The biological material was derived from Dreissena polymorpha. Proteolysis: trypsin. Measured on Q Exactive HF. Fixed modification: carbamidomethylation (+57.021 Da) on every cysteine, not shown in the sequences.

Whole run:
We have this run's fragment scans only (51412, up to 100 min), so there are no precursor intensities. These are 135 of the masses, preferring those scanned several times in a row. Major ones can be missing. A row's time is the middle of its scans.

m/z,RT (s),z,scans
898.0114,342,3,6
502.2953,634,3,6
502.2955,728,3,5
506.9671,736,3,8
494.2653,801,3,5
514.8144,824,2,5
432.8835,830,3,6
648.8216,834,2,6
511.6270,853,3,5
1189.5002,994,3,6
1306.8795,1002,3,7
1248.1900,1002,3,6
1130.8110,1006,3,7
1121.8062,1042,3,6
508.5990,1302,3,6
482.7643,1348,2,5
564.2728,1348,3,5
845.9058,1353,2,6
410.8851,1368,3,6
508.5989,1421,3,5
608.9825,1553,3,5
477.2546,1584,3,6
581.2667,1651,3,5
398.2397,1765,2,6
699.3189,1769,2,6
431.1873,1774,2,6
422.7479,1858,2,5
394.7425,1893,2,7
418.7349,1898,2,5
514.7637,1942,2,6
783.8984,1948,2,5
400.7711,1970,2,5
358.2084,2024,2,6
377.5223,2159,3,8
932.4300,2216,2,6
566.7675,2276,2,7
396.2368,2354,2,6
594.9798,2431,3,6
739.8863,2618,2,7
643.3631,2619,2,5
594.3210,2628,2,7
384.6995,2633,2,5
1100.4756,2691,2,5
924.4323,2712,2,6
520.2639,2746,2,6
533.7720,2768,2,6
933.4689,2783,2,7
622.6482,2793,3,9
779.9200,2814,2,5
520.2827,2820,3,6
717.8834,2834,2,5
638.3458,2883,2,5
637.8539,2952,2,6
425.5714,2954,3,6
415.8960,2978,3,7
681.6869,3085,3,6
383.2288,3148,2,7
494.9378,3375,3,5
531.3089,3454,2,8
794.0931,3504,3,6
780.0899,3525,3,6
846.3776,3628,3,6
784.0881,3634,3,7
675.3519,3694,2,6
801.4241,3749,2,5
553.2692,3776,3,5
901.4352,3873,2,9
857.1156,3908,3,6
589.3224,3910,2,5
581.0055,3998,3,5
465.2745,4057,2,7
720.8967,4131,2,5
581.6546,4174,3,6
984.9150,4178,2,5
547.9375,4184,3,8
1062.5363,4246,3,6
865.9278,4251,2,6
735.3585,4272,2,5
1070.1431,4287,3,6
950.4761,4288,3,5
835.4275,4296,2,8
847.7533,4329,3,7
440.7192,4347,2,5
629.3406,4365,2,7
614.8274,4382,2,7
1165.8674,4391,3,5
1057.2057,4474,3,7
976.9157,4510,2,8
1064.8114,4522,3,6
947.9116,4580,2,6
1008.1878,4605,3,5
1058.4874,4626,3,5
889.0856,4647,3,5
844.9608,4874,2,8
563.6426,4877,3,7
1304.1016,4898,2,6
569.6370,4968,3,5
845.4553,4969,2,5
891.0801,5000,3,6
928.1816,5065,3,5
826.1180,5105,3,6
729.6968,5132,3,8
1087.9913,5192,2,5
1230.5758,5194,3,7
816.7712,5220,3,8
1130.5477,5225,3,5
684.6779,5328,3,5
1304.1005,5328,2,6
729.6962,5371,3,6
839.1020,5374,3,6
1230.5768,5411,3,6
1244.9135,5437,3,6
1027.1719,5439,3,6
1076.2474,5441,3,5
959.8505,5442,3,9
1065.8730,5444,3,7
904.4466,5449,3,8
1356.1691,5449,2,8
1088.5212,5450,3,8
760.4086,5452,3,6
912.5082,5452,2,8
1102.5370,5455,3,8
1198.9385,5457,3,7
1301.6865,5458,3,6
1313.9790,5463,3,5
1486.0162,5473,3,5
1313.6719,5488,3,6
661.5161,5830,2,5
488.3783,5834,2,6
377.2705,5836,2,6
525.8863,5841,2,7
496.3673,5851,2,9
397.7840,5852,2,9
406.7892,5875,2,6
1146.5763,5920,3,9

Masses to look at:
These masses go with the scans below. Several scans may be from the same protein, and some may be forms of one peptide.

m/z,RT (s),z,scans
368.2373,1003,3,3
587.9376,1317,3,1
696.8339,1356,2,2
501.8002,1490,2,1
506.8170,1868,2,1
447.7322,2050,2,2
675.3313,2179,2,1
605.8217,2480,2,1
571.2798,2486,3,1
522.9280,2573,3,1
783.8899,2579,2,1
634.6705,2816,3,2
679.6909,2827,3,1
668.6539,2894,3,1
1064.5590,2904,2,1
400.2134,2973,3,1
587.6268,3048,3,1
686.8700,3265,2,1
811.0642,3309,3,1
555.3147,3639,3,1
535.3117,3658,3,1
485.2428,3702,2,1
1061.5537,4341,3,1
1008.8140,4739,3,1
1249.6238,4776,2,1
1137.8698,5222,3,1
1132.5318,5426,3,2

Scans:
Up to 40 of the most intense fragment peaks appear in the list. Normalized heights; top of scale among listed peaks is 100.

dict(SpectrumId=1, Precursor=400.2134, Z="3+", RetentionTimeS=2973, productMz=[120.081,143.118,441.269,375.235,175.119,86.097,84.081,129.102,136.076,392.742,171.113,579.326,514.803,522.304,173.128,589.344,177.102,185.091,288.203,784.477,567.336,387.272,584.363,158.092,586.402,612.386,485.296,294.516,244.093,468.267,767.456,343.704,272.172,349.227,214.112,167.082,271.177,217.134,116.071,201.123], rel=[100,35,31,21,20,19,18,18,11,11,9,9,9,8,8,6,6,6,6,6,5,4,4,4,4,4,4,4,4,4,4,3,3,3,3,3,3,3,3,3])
Ions assigned:
175.119 → y1
288.203 → y2
375.235 → y3
522.304 → y4
579.326 → y5
158.092 → y1-NH3
271.177 → y2-NH3
173.128 → internal SL-CO
201.123 → internal SL
244.093 → internal AGD
84.081 → immonium K-NH3
86.097 → immonium L/I
120.081 → immonium F
Rank 1: TKAGDFGFSLR (prob. 0.99)
Source protein: PDZ domain-containing protein (DPMN_000732, A0A9D4MK47)

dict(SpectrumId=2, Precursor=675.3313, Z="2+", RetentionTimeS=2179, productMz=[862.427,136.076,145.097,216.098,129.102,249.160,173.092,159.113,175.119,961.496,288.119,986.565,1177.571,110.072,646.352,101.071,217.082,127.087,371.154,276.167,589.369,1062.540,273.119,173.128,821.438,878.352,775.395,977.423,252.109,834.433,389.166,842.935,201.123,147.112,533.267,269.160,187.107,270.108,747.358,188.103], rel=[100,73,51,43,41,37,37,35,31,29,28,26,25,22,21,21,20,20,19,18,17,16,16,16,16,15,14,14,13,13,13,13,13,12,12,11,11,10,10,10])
Ions assigned:
175.119 → y1
276.167 → y2
533.267 → y4
646.352 → y5
775.395 → y6
862.427 → y7
961.496 → y8
1062.540 → y9
1177.571 → y10
173.092 → b2
288.119 → b3
389.166 → b4
270.108 → b3-H2O
371.154 → b4-H2O
145.097 → a2
159.113 → internal VS-CO
173.128 → internal TV-CO
187.107 → internal VS
201.123 → internal TV
217.082 → internal DT
101.071 → immonium Q
Rank 1: TADTVSELQETR (prob. 0.99)
Source protein: Uncharacterized protein (DPMN_186676, A0A9D4I6R0)

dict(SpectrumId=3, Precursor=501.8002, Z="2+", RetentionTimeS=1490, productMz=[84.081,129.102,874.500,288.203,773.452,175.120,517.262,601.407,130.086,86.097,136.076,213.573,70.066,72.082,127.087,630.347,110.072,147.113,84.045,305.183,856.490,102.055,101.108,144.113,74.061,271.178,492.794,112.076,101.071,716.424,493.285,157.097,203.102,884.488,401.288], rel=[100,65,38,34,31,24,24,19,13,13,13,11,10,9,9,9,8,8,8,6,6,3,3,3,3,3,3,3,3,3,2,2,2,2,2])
Ions assigned:
175.120 → y1
288.203 → y2
401.288 → y3
601.407 → y5
716.424 → y6
773.452 → y7
874.500 → y8
271.178 → y2-NH3
856.490 → y8-H2O
101.108 → a1
492.794 → prec-H2O²⁺
493.285 → prec-NH3²⁺
72.082 → immonium V
74.061 → immonium T
84.081 → immonium K-NH3
86.097 → immonium L/I
Rank 1: KTGDTVILR (prob. 0.99)
Source protein: PDZ domain-containing protein (DPMN_000732, A0A9D4MK47)

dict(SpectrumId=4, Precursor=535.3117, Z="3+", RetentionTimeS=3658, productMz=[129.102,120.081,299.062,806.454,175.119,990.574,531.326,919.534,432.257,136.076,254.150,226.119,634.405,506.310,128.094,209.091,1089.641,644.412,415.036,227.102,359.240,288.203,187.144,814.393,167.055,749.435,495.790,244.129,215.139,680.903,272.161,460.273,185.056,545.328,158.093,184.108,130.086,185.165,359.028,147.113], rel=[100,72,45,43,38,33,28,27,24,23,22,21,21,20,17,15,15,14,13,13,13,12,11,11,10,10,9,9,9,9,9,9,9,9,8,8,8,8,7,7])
Ions assigned:
175.119 → y1
359.240 → y3
506.310 → y4
634.405 → y5
749.435 → y6
806.454 → y7
919.534 → y8
460.273 → y8²⁺
990.574 → y9
495.790 → y9²⁺
1089.641 → y10
545.328 → y10²⁺
680.903 → y13²⁺
244.129 → b2
158.093 → y1-NH3
226.119 → b2-H2O
227.102 → b2-NH3
187.144 → internal TI-CO
215.139 → internal TI
254.150 → internal GTI-H2O
272.161 → internal GTI
120.081 → immonium F
Rank 1: DKGTIVALGDKFLAR (prob. 0.98)
Source protein: Uncharacterized protein (DPMN_186676, A0A9D4I6R0)

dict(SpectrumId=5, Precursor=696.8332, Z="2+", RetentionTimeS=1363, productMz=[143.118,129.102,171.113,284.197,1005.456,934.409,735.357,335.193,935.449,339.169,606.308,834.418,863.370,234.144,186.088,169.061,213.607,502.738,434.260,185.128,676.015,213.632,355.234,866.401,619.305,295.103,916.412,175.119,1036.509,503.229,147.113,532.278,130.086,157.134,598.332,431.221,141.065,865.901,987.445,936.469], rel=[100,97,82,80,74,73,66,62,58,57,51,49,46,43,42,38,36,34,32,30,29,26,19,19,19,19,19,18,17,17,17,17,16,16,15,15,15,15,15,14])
Ions assigned:
147.113 → y1
234.144 → y2
335.193 → y3
434.260 → y4
606.308 → y6
735.357 → y7
834.418 → y8
1036.509 → y10
186.088 → b2
129.102 → y1-H2O
130.086 → y1-NH3
169.061 → b2-NH3
Rank 1: ANGNTTVEGDVTSK (prob. 0.99)
Source protein: Uncharacterized protein (DPMN_186676, A0A9D4I6R0)

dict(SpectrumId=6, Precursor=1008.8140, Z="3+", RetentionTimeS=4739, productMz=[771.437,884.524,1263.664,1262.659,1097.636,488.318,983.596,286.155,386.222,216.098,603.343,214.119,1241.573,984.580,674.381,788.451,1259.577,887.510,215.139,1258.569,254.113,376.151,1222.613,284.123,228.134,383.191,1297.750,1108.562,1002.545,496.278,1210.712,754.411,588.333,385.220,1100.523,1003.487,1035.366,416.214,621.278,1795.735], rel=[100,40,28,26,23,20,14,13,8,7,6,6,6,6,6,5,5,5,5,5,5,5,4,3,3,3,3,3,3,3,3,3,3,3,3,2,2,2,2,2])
Ions assigned:
488.318 → y4
603.343 → y5
674.381 → y6
771.437 → y7
386.222 → y7²⁺
884.524 → y8
983.596 → y9
1097.636 → y10
1210.712 → y11
1297.750 → y12
416.214 → b4
754.411 → y7-NH3
1795.735 → b15-H2O
1259.577 → b22-H2O²⁺
214.119 → internal NV
215.139 → internal LT
216.098 → internal SQ
228.134 → internal LN
284.123 → internal PAD
383.191 → internal PADV
496.278 → internal PADVL
Rank 1: LSSQFEEEYHTDMESLNVLPADVLTR isolated at M+1 (prob. 0.90)
Source protein: Cysteine--tRNA ligase, cytoplasmic (DPMN_014890, A0A9D4NCL4)

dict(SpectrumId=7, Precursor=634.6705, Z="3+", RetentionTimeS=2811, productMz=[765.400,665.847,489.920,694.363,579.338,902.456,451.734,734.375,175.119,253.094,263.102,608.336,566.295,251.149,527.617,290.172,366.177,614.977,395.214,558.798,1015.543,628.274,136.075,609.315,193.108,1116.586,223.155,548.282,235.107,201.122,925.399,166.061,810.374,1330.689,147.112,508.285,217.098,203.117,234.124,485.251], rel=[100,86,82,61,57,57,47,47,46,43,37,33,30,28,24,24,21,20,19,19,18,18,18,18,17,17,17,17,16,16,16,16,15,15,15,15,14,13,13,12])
Ions assigned: no assignments
Rank 1: unassigned

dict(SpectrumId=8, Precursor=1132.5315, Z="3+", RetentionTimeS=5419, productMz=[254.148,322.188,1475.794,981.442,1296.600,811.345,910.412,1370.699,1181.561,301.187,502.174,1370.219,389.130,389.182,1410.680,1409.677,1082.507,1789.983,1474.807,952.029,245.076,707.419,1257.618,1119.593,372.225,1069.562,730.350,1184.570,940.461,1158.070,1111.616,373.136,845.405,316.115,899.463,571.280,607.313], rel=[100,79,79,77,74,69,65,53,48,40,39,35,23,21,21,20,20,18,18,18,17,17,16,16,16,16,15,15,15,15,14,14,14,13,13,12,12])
Ions assigned:
322.188 → y2
811.345 → y6
910.412 → y7
981.442 → y8
1181.561 → y10
1296.600 → y11
1409.677 → y12
389.182 → b3
845.405 → b7
1184.570 → b10-H2O
245.076 → internal ED
316.115 → internal DAE
373.136 → internal DEQ
1410.680 → y12 iso1
Rank 1: EKMDLIDLEDEQIDAEVLDSLAVNMEDFR (prob. 0.90)
Source protein: AAA ATPase AAA+ lid domain-containing protein (DPMN_084469, A0A9D4BIK2)

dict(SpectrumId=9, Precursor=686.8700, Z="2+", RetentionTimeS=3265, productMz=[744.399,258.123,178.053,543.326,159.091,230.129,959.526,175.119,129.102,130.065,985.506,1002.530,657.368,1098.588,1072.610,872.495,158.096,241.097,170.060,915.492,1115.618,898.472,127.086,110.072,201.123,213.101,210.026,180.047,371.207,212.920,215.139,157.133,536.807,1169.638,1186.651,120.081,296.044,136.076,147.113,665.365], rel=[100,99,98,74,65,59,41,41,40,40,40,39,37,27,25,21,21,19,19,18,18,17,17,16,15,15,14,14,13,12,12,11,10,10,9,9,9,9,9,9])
Ions assigned:
175.119 → y1
543.326 → y5
657.368 → y6
744.399 → y7
915.492 → y8
1002.530 → y9
1115.618 → y10
1186.651 → y11
258.123 → b2
371.207 → b3
898.472 → y8-NH3
985.506 → y9-NH3
1098.588 → y10-NH3
1169.638 → y11-NH3
230.129 → a2
201.123 → internal LS
159.091 → immonium W
Rank 1: WALSK(+43.01)SNPSALR (prob. 0.90)
Source protein: AAA ATPase AAA+ lid domain-containing protein (DPMN_084469, A0A9D4BIK2)

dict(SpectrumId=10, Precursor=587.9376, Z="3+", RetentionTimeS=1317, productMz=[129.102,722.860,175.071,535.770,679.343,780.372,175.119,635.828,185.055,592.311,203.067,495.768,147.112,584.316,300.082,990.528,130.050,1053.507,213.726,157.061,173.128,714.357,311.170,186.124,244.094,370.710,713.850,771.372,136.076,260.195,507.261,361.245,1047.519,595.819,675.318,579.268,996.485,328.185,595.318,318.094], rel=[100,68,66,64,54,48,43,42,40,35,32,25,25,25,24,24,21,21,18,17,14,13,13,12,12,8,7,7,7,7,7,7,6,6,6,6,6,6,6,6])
Ions assigned:
175.119 → y1
584.316 → y5
370.710 → y6²⁺
507.261 → y9²⁺
535.770 → y10²⁺
592.311 → y11²⁺
635.828 → y12²⁺
679.343 → y13²⁺
722.860 → y14²⁺
780.372 → y15²⁺
203.067 → b2
318.094 → b3
996.485 → y9-NH3
1053.507 → y10-NH3
713.850 → y14-H2O²⁺
714.357 → y14-NH3²⁺
771.372 → y15-H2O²⁺
185.055 → b2-H2O
300.082 → b3-H2O
175.071 → a2
Rank 1: DSDSSSLGSGERPSPQR (prob. 0.99)
Source protein: PDZ domain-containing protein (DPMN_000732, A0A9D4MK47)

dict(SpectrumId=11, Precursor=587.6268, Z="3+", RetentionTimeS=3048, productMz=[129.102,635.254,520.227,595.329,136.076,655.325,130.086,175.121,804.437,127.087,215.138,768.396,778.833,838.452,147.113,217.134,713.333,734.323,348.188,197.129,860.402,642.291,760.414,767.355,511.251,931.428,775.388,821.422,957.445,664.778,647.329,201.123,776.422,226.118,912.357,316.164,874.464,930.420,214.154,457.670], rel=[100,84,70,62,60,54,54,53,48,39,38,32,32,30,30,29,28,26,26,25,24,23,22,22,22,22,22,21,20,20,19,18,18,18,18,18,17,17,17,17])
Ions assigned:
147.113 → y1
348.188 → y3
511.251 → y4
642.291 → y5
713.333 → y6
860.402 → y7
957.445 → y8
804.437 → b8
129.102 → y1-H2O
130.086 → y1-NH3
226.118 → internal GPA
316.164 → internal APF
136.076 → immonium Y
Rank 1: VQIHTGPAPFAMYSNK (prob. 0.90)
Source protein: Uncharacterized protein (DPMN_186676, A0A9D4I6R0)

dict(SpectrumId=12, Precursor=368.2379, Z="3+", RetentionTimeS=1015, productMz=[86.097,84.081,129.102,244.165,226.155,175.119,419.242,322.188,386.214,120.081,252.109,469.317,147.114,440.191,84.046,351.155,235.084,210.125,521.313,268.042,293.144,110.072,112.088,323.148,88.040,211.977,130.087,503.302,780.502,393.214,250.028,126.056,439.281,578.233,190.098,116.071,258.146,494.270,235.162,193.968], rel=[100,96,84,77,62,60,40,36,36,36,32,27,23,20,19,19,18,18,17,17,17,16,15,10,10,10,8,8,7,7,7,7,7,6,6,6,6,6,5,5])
Ions assigned:
147.114 → y1
244.165 → y2
469.317 → y4
235.162 → y4²⁺
780.502 → y7
439.281 → y8²⁺
226.155 → b2
521.313 → b5
129.102 → y1-H2O
130.087 → y1-NH3
503.302 → b5-H2O
393.214 → internal PPPT
84.081 → immonium K-NH3
86.097 → immonium L/I
Rank 1: KPPPTLPKPK (prob. 0.99)
Source protein: PDZ domain-containing protein (DPMN_000732, A0A9D4MK47)

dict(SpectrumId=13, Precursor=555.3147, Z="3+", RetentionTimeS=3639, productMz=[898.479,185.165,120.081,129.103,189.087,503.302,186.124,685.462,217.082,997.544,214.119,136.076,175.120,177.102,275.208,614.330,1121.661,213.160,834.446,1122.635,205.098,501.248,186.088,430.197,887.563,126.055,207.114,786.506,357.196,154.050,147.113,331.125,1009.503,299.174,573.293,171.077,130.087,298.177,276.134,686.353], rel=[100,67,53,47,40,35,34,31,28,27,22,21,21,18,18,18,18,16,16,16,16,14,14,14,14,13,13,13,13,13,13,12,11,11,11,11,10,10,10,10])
Ions assigned:
147.113 → y1
275.208 → y2
685.462 → y6
786.506 → y7
887.563 → y8
1121.661 → y10
217.082 → b2
331.125 → b3
430.197 → b4
129.103 → y1-H2O
130.087 → y1-NH3
189.087 → a2
298.177 → internal PSL
120.081 → immonium F
Rank 1: SENVISFTTPSLIKK (prob. 0.99)
Source protein: Uncharacterized protein (DPMN_186676, A0A9D4I6R0)
Further peaks fit a co-eluting peptide: IVGNLLYYR (2+), giving y1 175.120, b2 213.160, y3 501.248, y4 614.330, y7 898.479, y8 997.544

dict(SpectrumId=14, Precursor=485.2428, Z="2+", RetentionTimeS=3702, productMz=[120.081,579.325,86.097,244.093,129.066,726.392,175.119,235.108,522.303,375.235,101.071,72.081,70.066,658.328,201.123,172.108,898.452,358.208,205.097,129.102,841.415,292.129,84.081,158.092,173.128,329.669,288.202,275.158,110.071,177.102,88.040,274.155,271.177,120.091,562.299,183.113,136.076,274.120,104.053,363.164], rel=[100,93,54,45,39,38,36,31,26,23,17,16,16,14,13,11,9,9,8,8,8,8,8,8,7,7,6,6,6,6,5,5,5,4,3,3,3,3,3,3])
Relative to scan 1, the neutral mass is about 229.15 Da lighter. Recurring here: scan 1's y1, y2, y3, y4 and y5.
Ions assigned:
175.119 → y1
288.202 → y2
375.235 → y3
522.303 → y4
579.325 → y5
726.392 → y6
841.415 → y7
129.066 → b2
244.093 → b3
158.092 → y1-NH3
271.177 → y2-NH3
358.208 → y3-NH3
562.299 → y5-NH3
101.071 → a2
173.128 → internal SL-CO
177.102 → internal FG-CO
183.113 → internal SL-H2O
201.123 → internal SL
205.097 → internal FG
235.108 → internal FS
274.120 → internal GFS-H2O
292.129 → internal GFS
86.097 → immonium L/I
88.040 → immonium D
120.081 → immonium F
Rank 1: AGDFGFSLR (prob. 0.99)
Source protein: PDZ domain-containing protein (DPMN_000732, A0A9D4MK47)

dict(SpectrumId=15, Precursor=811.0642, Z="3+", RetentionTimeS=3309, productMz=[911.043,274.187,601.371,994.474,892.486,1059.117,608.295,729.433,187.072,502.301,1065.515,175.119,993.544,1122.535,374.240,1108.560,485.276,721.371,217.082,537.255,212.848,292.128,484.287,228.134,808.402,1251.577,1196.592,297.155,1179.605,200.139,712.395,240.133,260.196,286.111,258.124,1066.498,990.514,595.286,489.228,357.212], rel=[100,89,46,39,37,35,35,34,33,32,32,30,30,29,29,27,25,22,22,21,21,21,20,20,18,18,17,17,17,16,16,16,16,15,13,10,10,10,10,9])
Ions assigned:
260.196 → y2
374.240 → y3
502.301 → y4
601.371 → y5
729.433 → y6
892.486 → y7
993.544 → y8
1108.560 → y9
1179.605 → y10
258.124 → b2
537.255 → b5
608.295 → b6
721.371 → b7
994.474 → b10
1065.515 → b11
1122.535 → b12
1251.577 → b13
357.212 → y3-NH3
484.287 → y4-H2O
485.276 → y4-NH3
712.395 → y6-NH3
187.072 → internal DA
200.139 → internal QV-CO
217.082 → internal DT
228.134 → internal QV
292.128 → internal YQ
Rank 1: WAAAHALTGDAGEADTYQVQNLK isolated at M+1 (prob. 0.99)
Source protein: Uncharacterized protein (DPMN_186676, A0A9D4I6R0)

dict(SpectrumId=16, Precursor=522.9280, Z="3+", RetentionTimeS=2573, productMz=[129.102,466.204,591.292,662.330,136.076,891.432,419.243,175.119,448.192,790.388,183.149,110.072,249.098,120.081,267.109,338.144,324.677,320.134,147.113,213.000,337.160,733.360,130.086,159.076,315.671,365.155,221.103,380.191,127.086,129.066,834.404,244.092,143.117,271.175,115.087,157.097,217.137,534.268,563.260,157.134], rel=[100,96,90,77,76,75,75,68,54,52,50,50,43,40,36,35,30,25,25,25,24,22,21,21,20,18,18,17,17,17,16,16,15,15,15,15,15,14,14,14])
Ions assigned:
175.119 → y1
419.243 → y3
534.268 → y4
591.292 → y5
662.330 → y6
733.360 → y7
790.388 → y8
891.432 → y9
267.109 → b2
338.144 → b3
466.204 → b4
563.260 → b5
834.404 → b8
271.175 → y2-NH3
249.098 → b2-H2O
320.134 → b3-H2O
448.192 → b4-H2O
380.191 → b7-H2O²⁺
129.066 → internal GA
159.076 → internal TG
244.092 → internal AGD
337.160 → internal HAQ
110.072 → immonium H
Rank 1: EHAQPITGAAGDMLR (prob. 0.99)
Source protein: PDZ domain-containing protein (DPMN_000732, A0A9D4MK47)

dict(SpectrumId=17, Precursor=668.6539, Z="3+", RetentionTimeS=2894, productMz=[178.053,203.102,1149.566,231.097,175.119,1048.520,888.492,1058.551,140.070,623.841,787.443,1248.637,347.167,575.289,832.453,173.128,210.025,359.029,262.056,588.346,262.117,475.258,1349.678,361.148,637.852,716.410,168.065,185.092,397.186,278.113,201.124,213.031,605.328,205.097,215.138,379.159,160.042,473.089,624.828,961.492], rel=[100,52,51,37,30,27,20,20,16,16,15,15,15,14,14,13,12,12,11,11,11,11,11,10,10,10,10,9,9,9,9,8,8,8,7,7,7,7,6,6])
Ions assigned:
175.119 → y1
347.167 → y3
475.258 → y4
588.346 → y5
716.410 → y6
787.443 → y7
888.492 → y8
1048.520 → y9
1149.566 → y10
575.289 → y10²⁺
1248.637 → y11
624.828 → y11²⁺
1349.678 → y12
231.097 → b2
203.102 → a2
173.128 → internal TV-CO
201.124 → internal TV
205.097 → internal FG
262.117 → internal FGG
278.113 → internal GGY
379.159 → internal GGYT
Rank 1: TEFGGYTVTCTAQLKGDR (prob. 0.99)
Source protein: Uncharacterized protein (DPMN_186676, A0A9D4I6R0)

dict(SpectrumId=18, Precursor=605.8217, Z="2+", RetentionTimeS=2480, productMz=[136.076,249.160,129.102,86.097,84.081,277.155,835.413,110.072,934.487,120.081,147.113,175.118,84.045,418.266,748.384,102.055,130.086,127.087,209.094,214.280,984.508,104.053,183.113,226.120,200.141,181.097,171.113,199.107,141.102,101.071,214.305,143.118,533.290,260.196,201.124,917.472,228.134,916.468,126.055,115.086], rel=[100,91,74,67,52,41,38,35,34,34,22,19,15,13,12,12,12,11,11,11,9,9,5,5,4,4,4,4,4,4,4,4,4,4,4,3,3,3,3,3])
Ions assigned:
147.113 → y1
260.196 → y2
418.266 → y4
533.290 → y5
748.384 → y8
835.413 → y9
934.487 → y10
277.155 → b2
129.102 → y1-H2O
130.086 → y1-NH3
916.468 → y10-H2O
249.160 → a2
84.081 → immonium K-NH3
86.097 → immonium L/I
136.076 → immonium Y
917.472 → y10-H2O iso1
Rank 1: YLVSGSADGTLK (prob. 0.99)
Source protein: Uncharacterized protein (DPMN_186676, A0A9D4I6R0)

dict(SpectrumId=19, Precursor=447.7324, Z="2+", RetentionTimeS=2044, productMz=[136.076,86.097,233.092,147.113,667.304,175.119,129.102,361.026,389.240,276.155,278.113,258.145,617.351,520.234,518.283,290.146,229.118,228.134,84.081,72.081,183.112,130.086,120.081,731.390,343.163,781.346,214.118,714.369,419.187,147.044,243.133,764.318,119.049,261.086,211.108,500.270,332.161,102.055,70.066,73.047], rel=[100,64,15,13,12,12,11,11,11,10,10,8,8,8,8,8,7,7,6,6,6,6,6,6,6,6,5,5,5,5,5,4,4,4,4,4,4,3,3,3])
Ions assigned:
147.113 → y1
276.155 → y2
389.240 → y3
518.283 → y4
617.351 → y5
278.113 → b2
129.102 → y1-H2O
130.086 → y1-NH3
258.145 → y2-H2O
500.270 → y4-H2O
261.086 → b2-NH3
211.108 → internal VE-H2O
229.118 → internal VE
243.133 → internal EL
72.081 → immonium V
84.081 → immonium K-NH3
86.097 → immonium L/I
102.055 → immonium E
136.076 → immonium Y
Rank 1: NYVELEK (prob. 0.95)
Source protein: HECT domain-containing protein (DPMN_194666, A0A9D4BD84)

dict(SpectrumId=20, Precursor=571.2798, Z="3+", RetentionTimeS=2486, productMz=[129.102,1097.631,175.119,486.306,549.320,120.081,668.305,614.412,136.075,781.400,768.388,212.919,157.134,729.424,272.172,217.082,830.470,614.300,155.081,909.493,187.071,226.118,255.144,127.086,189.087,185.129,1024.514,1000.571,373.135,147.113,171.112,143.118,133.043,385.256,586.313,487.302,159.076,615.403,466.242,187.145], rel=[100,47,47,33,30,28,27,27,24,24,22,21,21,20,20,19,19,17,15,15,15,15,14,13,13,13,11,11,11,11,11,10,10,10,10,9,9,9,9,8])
Ions assigned:
175.119 → y1
466.242 → y3
781.400 → y6
909.493 → y7
1024.514 → y8
185.129 → b2
157.134 → a2
136.075 → immonium Y
Rank 1: IASETDADKLAMYQR (prob. 0.90)
Source protein: Cysteine--tRNA ligase, cytoplasmic (DPMN_014890, A0A9D4NCL4)
Further peaks fit a co-eluting peptide: KGEGEIPGLTDKTIPR (3+), giving y2 272.172, y3 385.256, y4 486.306, y6 729.424, b8 768.388, y7 830.470, y9 1000.571, y10 1097.631

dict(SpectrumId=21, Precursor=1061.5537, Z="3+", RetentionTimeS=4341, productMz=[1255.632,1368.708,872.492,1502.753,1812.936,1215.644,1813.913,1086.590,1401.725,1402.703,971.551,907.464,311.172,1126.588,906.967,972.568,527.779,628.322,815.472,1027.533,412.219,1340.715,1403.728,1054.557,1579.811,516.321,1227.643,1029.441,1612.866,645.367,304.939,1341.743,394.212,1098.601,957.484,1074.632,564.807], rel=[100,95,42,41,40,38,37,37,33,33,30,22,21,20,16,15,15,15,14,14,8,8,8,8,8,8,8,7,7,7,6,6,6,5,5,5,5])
Ions assigned:
516.321 → y4
645.367 → y5
815.472 → y7
872.492 → y8
971.551 → y9
1086.590 → y10
1215.644 → y11
1401.725 → y12
1502.753 → y13
1812.936 → y16
906.967 → y16²⁺
1027.533 → b10
1126.588 → b11
1255.632 → b12
628.322 → b12²⁺
1368.708 → b13
1579.811 → b15
1227.643 → a12
1340.715 → a13
311.172 → internal PNV
412.219 → internal PNVT
907.464 → y16²⁺ iso1
Rank 1: SNPSALRETAVEIPNVTWEDVGGLENVKR isolated at M+2 (prob. 0.99)
Source protein: AAA ATPase AAA+ lid domain-containing protein (DPMN_084469, A0A9D4BIK2)

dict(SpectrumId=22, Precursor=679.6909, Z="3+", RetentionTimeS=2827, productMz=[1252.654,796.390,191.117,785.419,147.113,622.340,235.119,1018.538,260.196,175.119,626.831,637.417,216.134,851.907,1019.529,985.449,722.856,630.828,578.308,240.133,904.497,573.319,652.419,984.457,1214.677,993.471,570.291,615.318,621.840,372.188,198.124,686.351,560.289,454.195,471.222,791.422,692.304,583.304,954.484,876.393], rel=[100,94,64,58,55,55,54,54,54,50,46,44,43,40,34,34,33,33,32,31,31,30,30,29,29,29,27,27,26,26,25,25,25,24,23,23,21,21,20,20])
Ions assigned:
147.113 → y1
260.196 → y2
791.422 → y7
904.497 → y8
1018.538 → y9
578.308 → y10²⁺
1252.654 → y11
626.831 → y11²⁺
216.134 → b2
615.318 → b6
686.351 → b7
785.419 → b8
1019.529 → b10
198.124 → b2-H2O
692.304 → internal PHNLDD
Rank 1: SKGDNIAVPHNLDDTTVLK (prob. 0.99)
Source protein: PDZ domain-containing protein (DPMN_000732, A0A9D4MK47)

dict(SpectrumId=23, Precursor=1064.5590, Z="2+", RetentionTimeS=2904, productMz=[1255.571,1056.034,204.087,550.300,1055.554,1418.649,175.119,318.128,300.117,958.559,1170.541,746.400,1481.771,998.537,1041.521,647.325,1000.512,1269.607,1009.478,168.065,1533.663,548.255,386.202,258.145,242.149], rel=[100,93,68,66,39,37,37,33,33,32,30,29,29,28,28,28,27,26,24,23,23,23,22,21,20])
Ions assigned: no assignments
Rank 1: no confident match

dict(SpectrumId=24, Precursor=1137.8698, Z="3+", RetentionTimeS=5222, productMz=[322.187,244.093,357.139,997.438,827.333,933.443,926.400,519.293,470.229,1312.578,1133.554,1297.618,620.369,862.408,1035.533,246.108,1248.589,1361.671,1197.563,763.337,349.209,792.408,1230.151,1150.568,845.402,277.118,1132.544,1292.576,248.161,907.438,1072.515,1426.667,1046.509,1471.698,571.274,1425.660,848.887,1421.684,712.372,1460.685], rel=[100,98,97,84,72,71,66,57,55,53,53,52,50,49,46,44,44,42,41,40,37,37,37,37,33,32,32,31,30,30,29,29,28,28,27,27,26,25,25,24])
Relative to scan 8, the neutral mass is about 16.01 Da heavier. Shared peaks include that scan's b7 and y2. Moved by the same mass: that scan's y8 to 997.438, y10 to 1197.563.
Ions assigned:
322.187 → y2
827.333 → y6
926.400 → y7
997.438 → y8
1197.563 → y10
1312.578 → y11
1425.660 → y12
845.402 → b7
763.337 → y6-CH4SO
862.408 → y7-CH4SO
933.443 → y8-CH4SO
1133.554 → y10-CH4SO
1248.589 → y11-CH4SO
1361.671 → y12-CH4SO
244.093 → b4-NH3²⁺
712.372 → b6-H2O
1426.667 → y12 iso1
Rank 1: EKMDLIDLEDEQIDAEVLDSLAVNM(+15.99)EDFR (prob. 0.90)
Source protein: AAA ATPase AAA+ lid domain-containing protein (DPMN_084469, A0A9D4BIK2)

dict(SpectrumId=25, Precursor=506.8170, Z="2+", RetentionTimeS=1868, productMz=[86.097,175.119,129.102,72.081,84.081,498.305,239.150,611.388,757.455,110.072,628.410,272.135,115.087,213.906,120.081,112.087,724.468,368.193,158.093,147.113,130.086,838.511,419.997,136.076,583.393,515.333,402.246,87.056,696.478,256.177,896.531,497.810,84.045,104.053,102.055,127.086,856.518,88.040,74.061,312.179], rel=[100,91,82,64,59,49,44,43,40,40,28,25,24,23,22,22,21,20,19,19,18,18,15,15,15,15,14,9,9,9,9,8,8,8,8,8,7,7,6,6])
Ions assigned:
175.119 → y1
402.246 → y3
515.333 → y4
628.410 → y5
757.455 → y6
256.177 → b2
498.305 → b4
611.388 → b5
724.468 → b6
838.511 → b7
158.093 → y1-NH3
272.135 → y2-NH3
896.531 → y7-NH3
239.150 → b2-NH3
368.193 → b3-NH3
583.393 → a5
696.478 → a6
497.810 → prec-H2O²⁺
72.081 → immonium V
84.045 → immonium E-H2O
86.097 → immonium L/I
87.056 → immonium N
102.055 → immonium E
112.087 → immonium R-NH3
Rank 1: VRELIINR (prob. 0.99)
Source protein: PDZ domain-containing protein (DPMN_000732, A0A9D4MK47)

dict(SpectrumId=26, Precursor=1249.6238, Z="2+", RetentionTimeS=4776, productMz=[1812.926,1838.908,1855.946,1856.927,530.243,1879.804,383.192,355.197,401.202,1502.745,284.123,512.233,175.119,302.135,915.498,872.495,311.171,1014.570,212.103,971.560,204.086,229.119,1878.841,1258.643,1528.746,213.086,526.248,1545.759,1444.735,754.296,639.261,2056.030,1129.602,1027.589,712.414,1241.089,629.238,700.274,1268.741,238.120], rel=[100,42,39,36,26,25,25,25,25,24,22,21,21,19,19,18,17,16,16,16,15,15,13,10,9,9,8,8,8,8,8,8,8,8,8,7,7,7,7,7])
Ions assigned:
175.119 → y1
915.498 → y8
1014.570 → y9
1129.602 → y10
1258.643 → y11
1444.735 → y12
1545.759 → y13
1855.946 → y16
302.135 → b3
401.202 → b4
530.243 → b5
1528.746 → y13-NH3
1838.908 → y16-NH3
213.086 → b2-H2O
284.123 → b3-H2O
383.192 → b4-H2O
512.233 → b5-H2O
212.103 → internal PN
229.119 → internal VE
311.171 → internal PNV
Rank 1: ETAVEIPNVTWEDVGGLENVK(+43.01)R (prob. 0.70) or none of these (prob. 0.30)
Source protein: AAA ATPase AAA+ lid domain-containing protein (DPMN_084469, A0A9D4BIK2), if the peptide is right

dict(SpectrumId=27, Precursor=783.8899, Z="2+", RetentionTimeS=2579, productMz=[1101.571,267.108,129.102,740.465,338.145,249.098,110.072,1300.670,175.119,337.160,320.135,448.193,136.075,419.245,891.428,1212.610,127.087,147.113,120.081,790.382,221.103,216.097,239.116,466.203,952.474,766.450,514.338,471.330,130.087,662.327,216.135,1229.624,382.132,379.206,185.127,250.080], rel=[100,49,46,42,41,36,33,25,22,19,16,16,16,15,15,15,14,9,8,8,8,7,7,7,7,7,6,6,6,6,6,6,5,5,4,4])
The same neutral mass as scan 16, at another charge and at about the same time. The peaks in common include scan 16's b2, b3, b4, y1, y3, y6, y8 and y9.
Ions assigned:
175.119 → y1
419.245 → y3
662.327 → y6
790.382 → y8
891.428 → y9
1101.571 → y11
1229.624 → y12
1300.670 → y13
267.108 → b2
338.145 → b3
466.203 → b4
1212.610 → y12-NH3
249.098 → b2-H2O
320.135 → b3-H2O
448.193 → b4-H2O
239.116 → a2
337.160 → internal HAQ
110.072 → immonium H
Rank 1: EHAQPITGAAGDMLR (prob. 0.99)
Source protein: PDZ domain-containing protein (DPMN_000732, A0A9D4MK47)

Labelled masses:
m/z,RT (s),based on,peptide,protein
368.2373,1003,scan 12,KPPPTLPKPK,PDZ domain-containing protein (A0A9D4MK47)
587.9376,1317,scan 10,DSDSSSLGSGERPSPQR,PDZ domain-containing protein (A0A9D4MK47)
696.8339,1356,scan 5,ANGNTTVEGDVTSK,Uncharacterized protein (A0A9D4I6R0)
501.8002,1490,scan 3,KTGDTVILR,PDZ domain-containing protein (A0A9D4MK47)
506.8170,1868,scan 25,VRELIINR,PDZ domain-containing protein (A0A9D4MK47)
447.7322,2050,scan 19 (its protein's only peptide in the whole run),NYVELEK,HECT domain-containing protein (A0A9D4BD84) (rests on one peptide)
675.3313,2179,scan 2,TADTVSELQETR,Uncharacterized protein (A0A9D4I6R0)
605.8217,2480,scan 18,YLVSGSADGTLK,Uncharacterized protein (A0A9D4I6R0)
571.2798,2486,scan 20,IASETDADKLAMYQR,"Cysteine--tRNA ligase, cytoplasmic (A0A9D4NCL4)"
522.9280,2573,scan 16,EHAQPITGAAGDMLR,PDZ domain-containing protein (A0A9D4MK47)
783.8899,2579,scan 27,EHAQPITGAAGDMLR,PDZ domain-containing protein (A0A9D4MK47)
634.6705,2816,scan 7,unassigned,-
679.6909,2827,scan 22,SKGDNIAVPHNLDDTTVLK,PDZ domain-containing protein (A0A9D4MK47)
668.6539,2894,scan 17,TEFGGYTVTCTAQLKGDR,Uncharacterized protein (A0A9D4I6R0)
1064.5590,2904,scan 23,unassigned,-
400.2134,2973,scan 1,TKAGDFGFSLR,PDZ domain-containing protein (A0A9D4MK47)
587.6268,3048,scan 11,VQIHTGPAPFAMYSNK,Uncharacterized protein (A0A9D4I6R0)
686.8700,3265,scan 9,WALSK(+43.01)SNPSALR,AAA ATPase AAA+ lid domain-containing protein (A0A9D4BIK2)
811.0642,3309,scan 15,WAAAHALTGDAGEADTYQVQNLK isolated at M+1,Uncharacterized protein (A0A9D4I6R0)
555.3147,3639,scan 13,SENVISFTTPSLIKK,Uncharacterized protein (A0A9D4I6R0)
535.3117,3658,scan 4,DKGTIVALGDKFLAR,Uncharacterized protein (A0A9D4I6R0)
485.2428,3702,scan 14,AGDFGFSLR,PDZ domain-containing protein (A0A9D4MK47)
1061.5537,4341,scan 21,SNPSALRETAVEIPNVTWEDVGGLENVKR isolated at M+2,AAA ATPase AAA+ lid domain-containing protein (A0A9D4BIK2)
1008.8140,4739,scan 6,LSSQFEEEYHTDMESLNVLPADVLTR isolated at M+1,"Cysteine--tRNA ligase, cytoplasmic (A0A9D4NCL4)"
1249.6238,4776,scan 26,ETAVEIPNVTWEDVGGLENVK(+43.01)R (uncertain),"AAA ATPase AAA+ lid domain-containing protein (A0A9D4BIK2), if the peptide is right"
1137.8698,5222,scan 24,EKMDLIDLEDEQIDAEVLDSLAVNM(+15.99)EDFR,AAA ATPase AAA+ lid domain-containing protein (A0A9D4BIK2)
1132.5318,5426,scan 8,EKMDLIDLEDEQIDAEVLDSLAVNMEDFR,AAA ATPase AAA+ lid domain-containing protein (A0A9D4BIK2)

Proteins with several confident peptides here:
- Scans 1, 3, 10, 12, 14, 16, 22, 25 and 27: 8 peptides of PDZ domain-containing protein (DPMN_000732, A0A9D4MK47). These scans cover residues 73-114, 119-137, 220-238 and 300-308 of its 412 residues.
- Scans 2, 4, 5, 11, 13, 15, 17 and 18: 8 peptides of Uncharacterized protein (DPMN_186676, A0A9D4I6R0). These scans cover residues 159-188, 350-379, 420-434, 508-530, 820-831 and 900-914 of its 932 residues.
- Scans 6 and 20: 2 peptides of Cysteine--tRNA ligase, cytoplasmic (DPMN_014890, A0A9D4NCL4). These scans cover residues 138-152 and 211-236 of its 741 residues.
- Scans 8, 9, 21 and 24: 3 peptides of AAA ATPase AAA+ lid domain-containing protein (DPMN_084469, A0A9D4BIK2). These scans cover residues 78-140 of its 171 residues. Scan 26 may belong here too.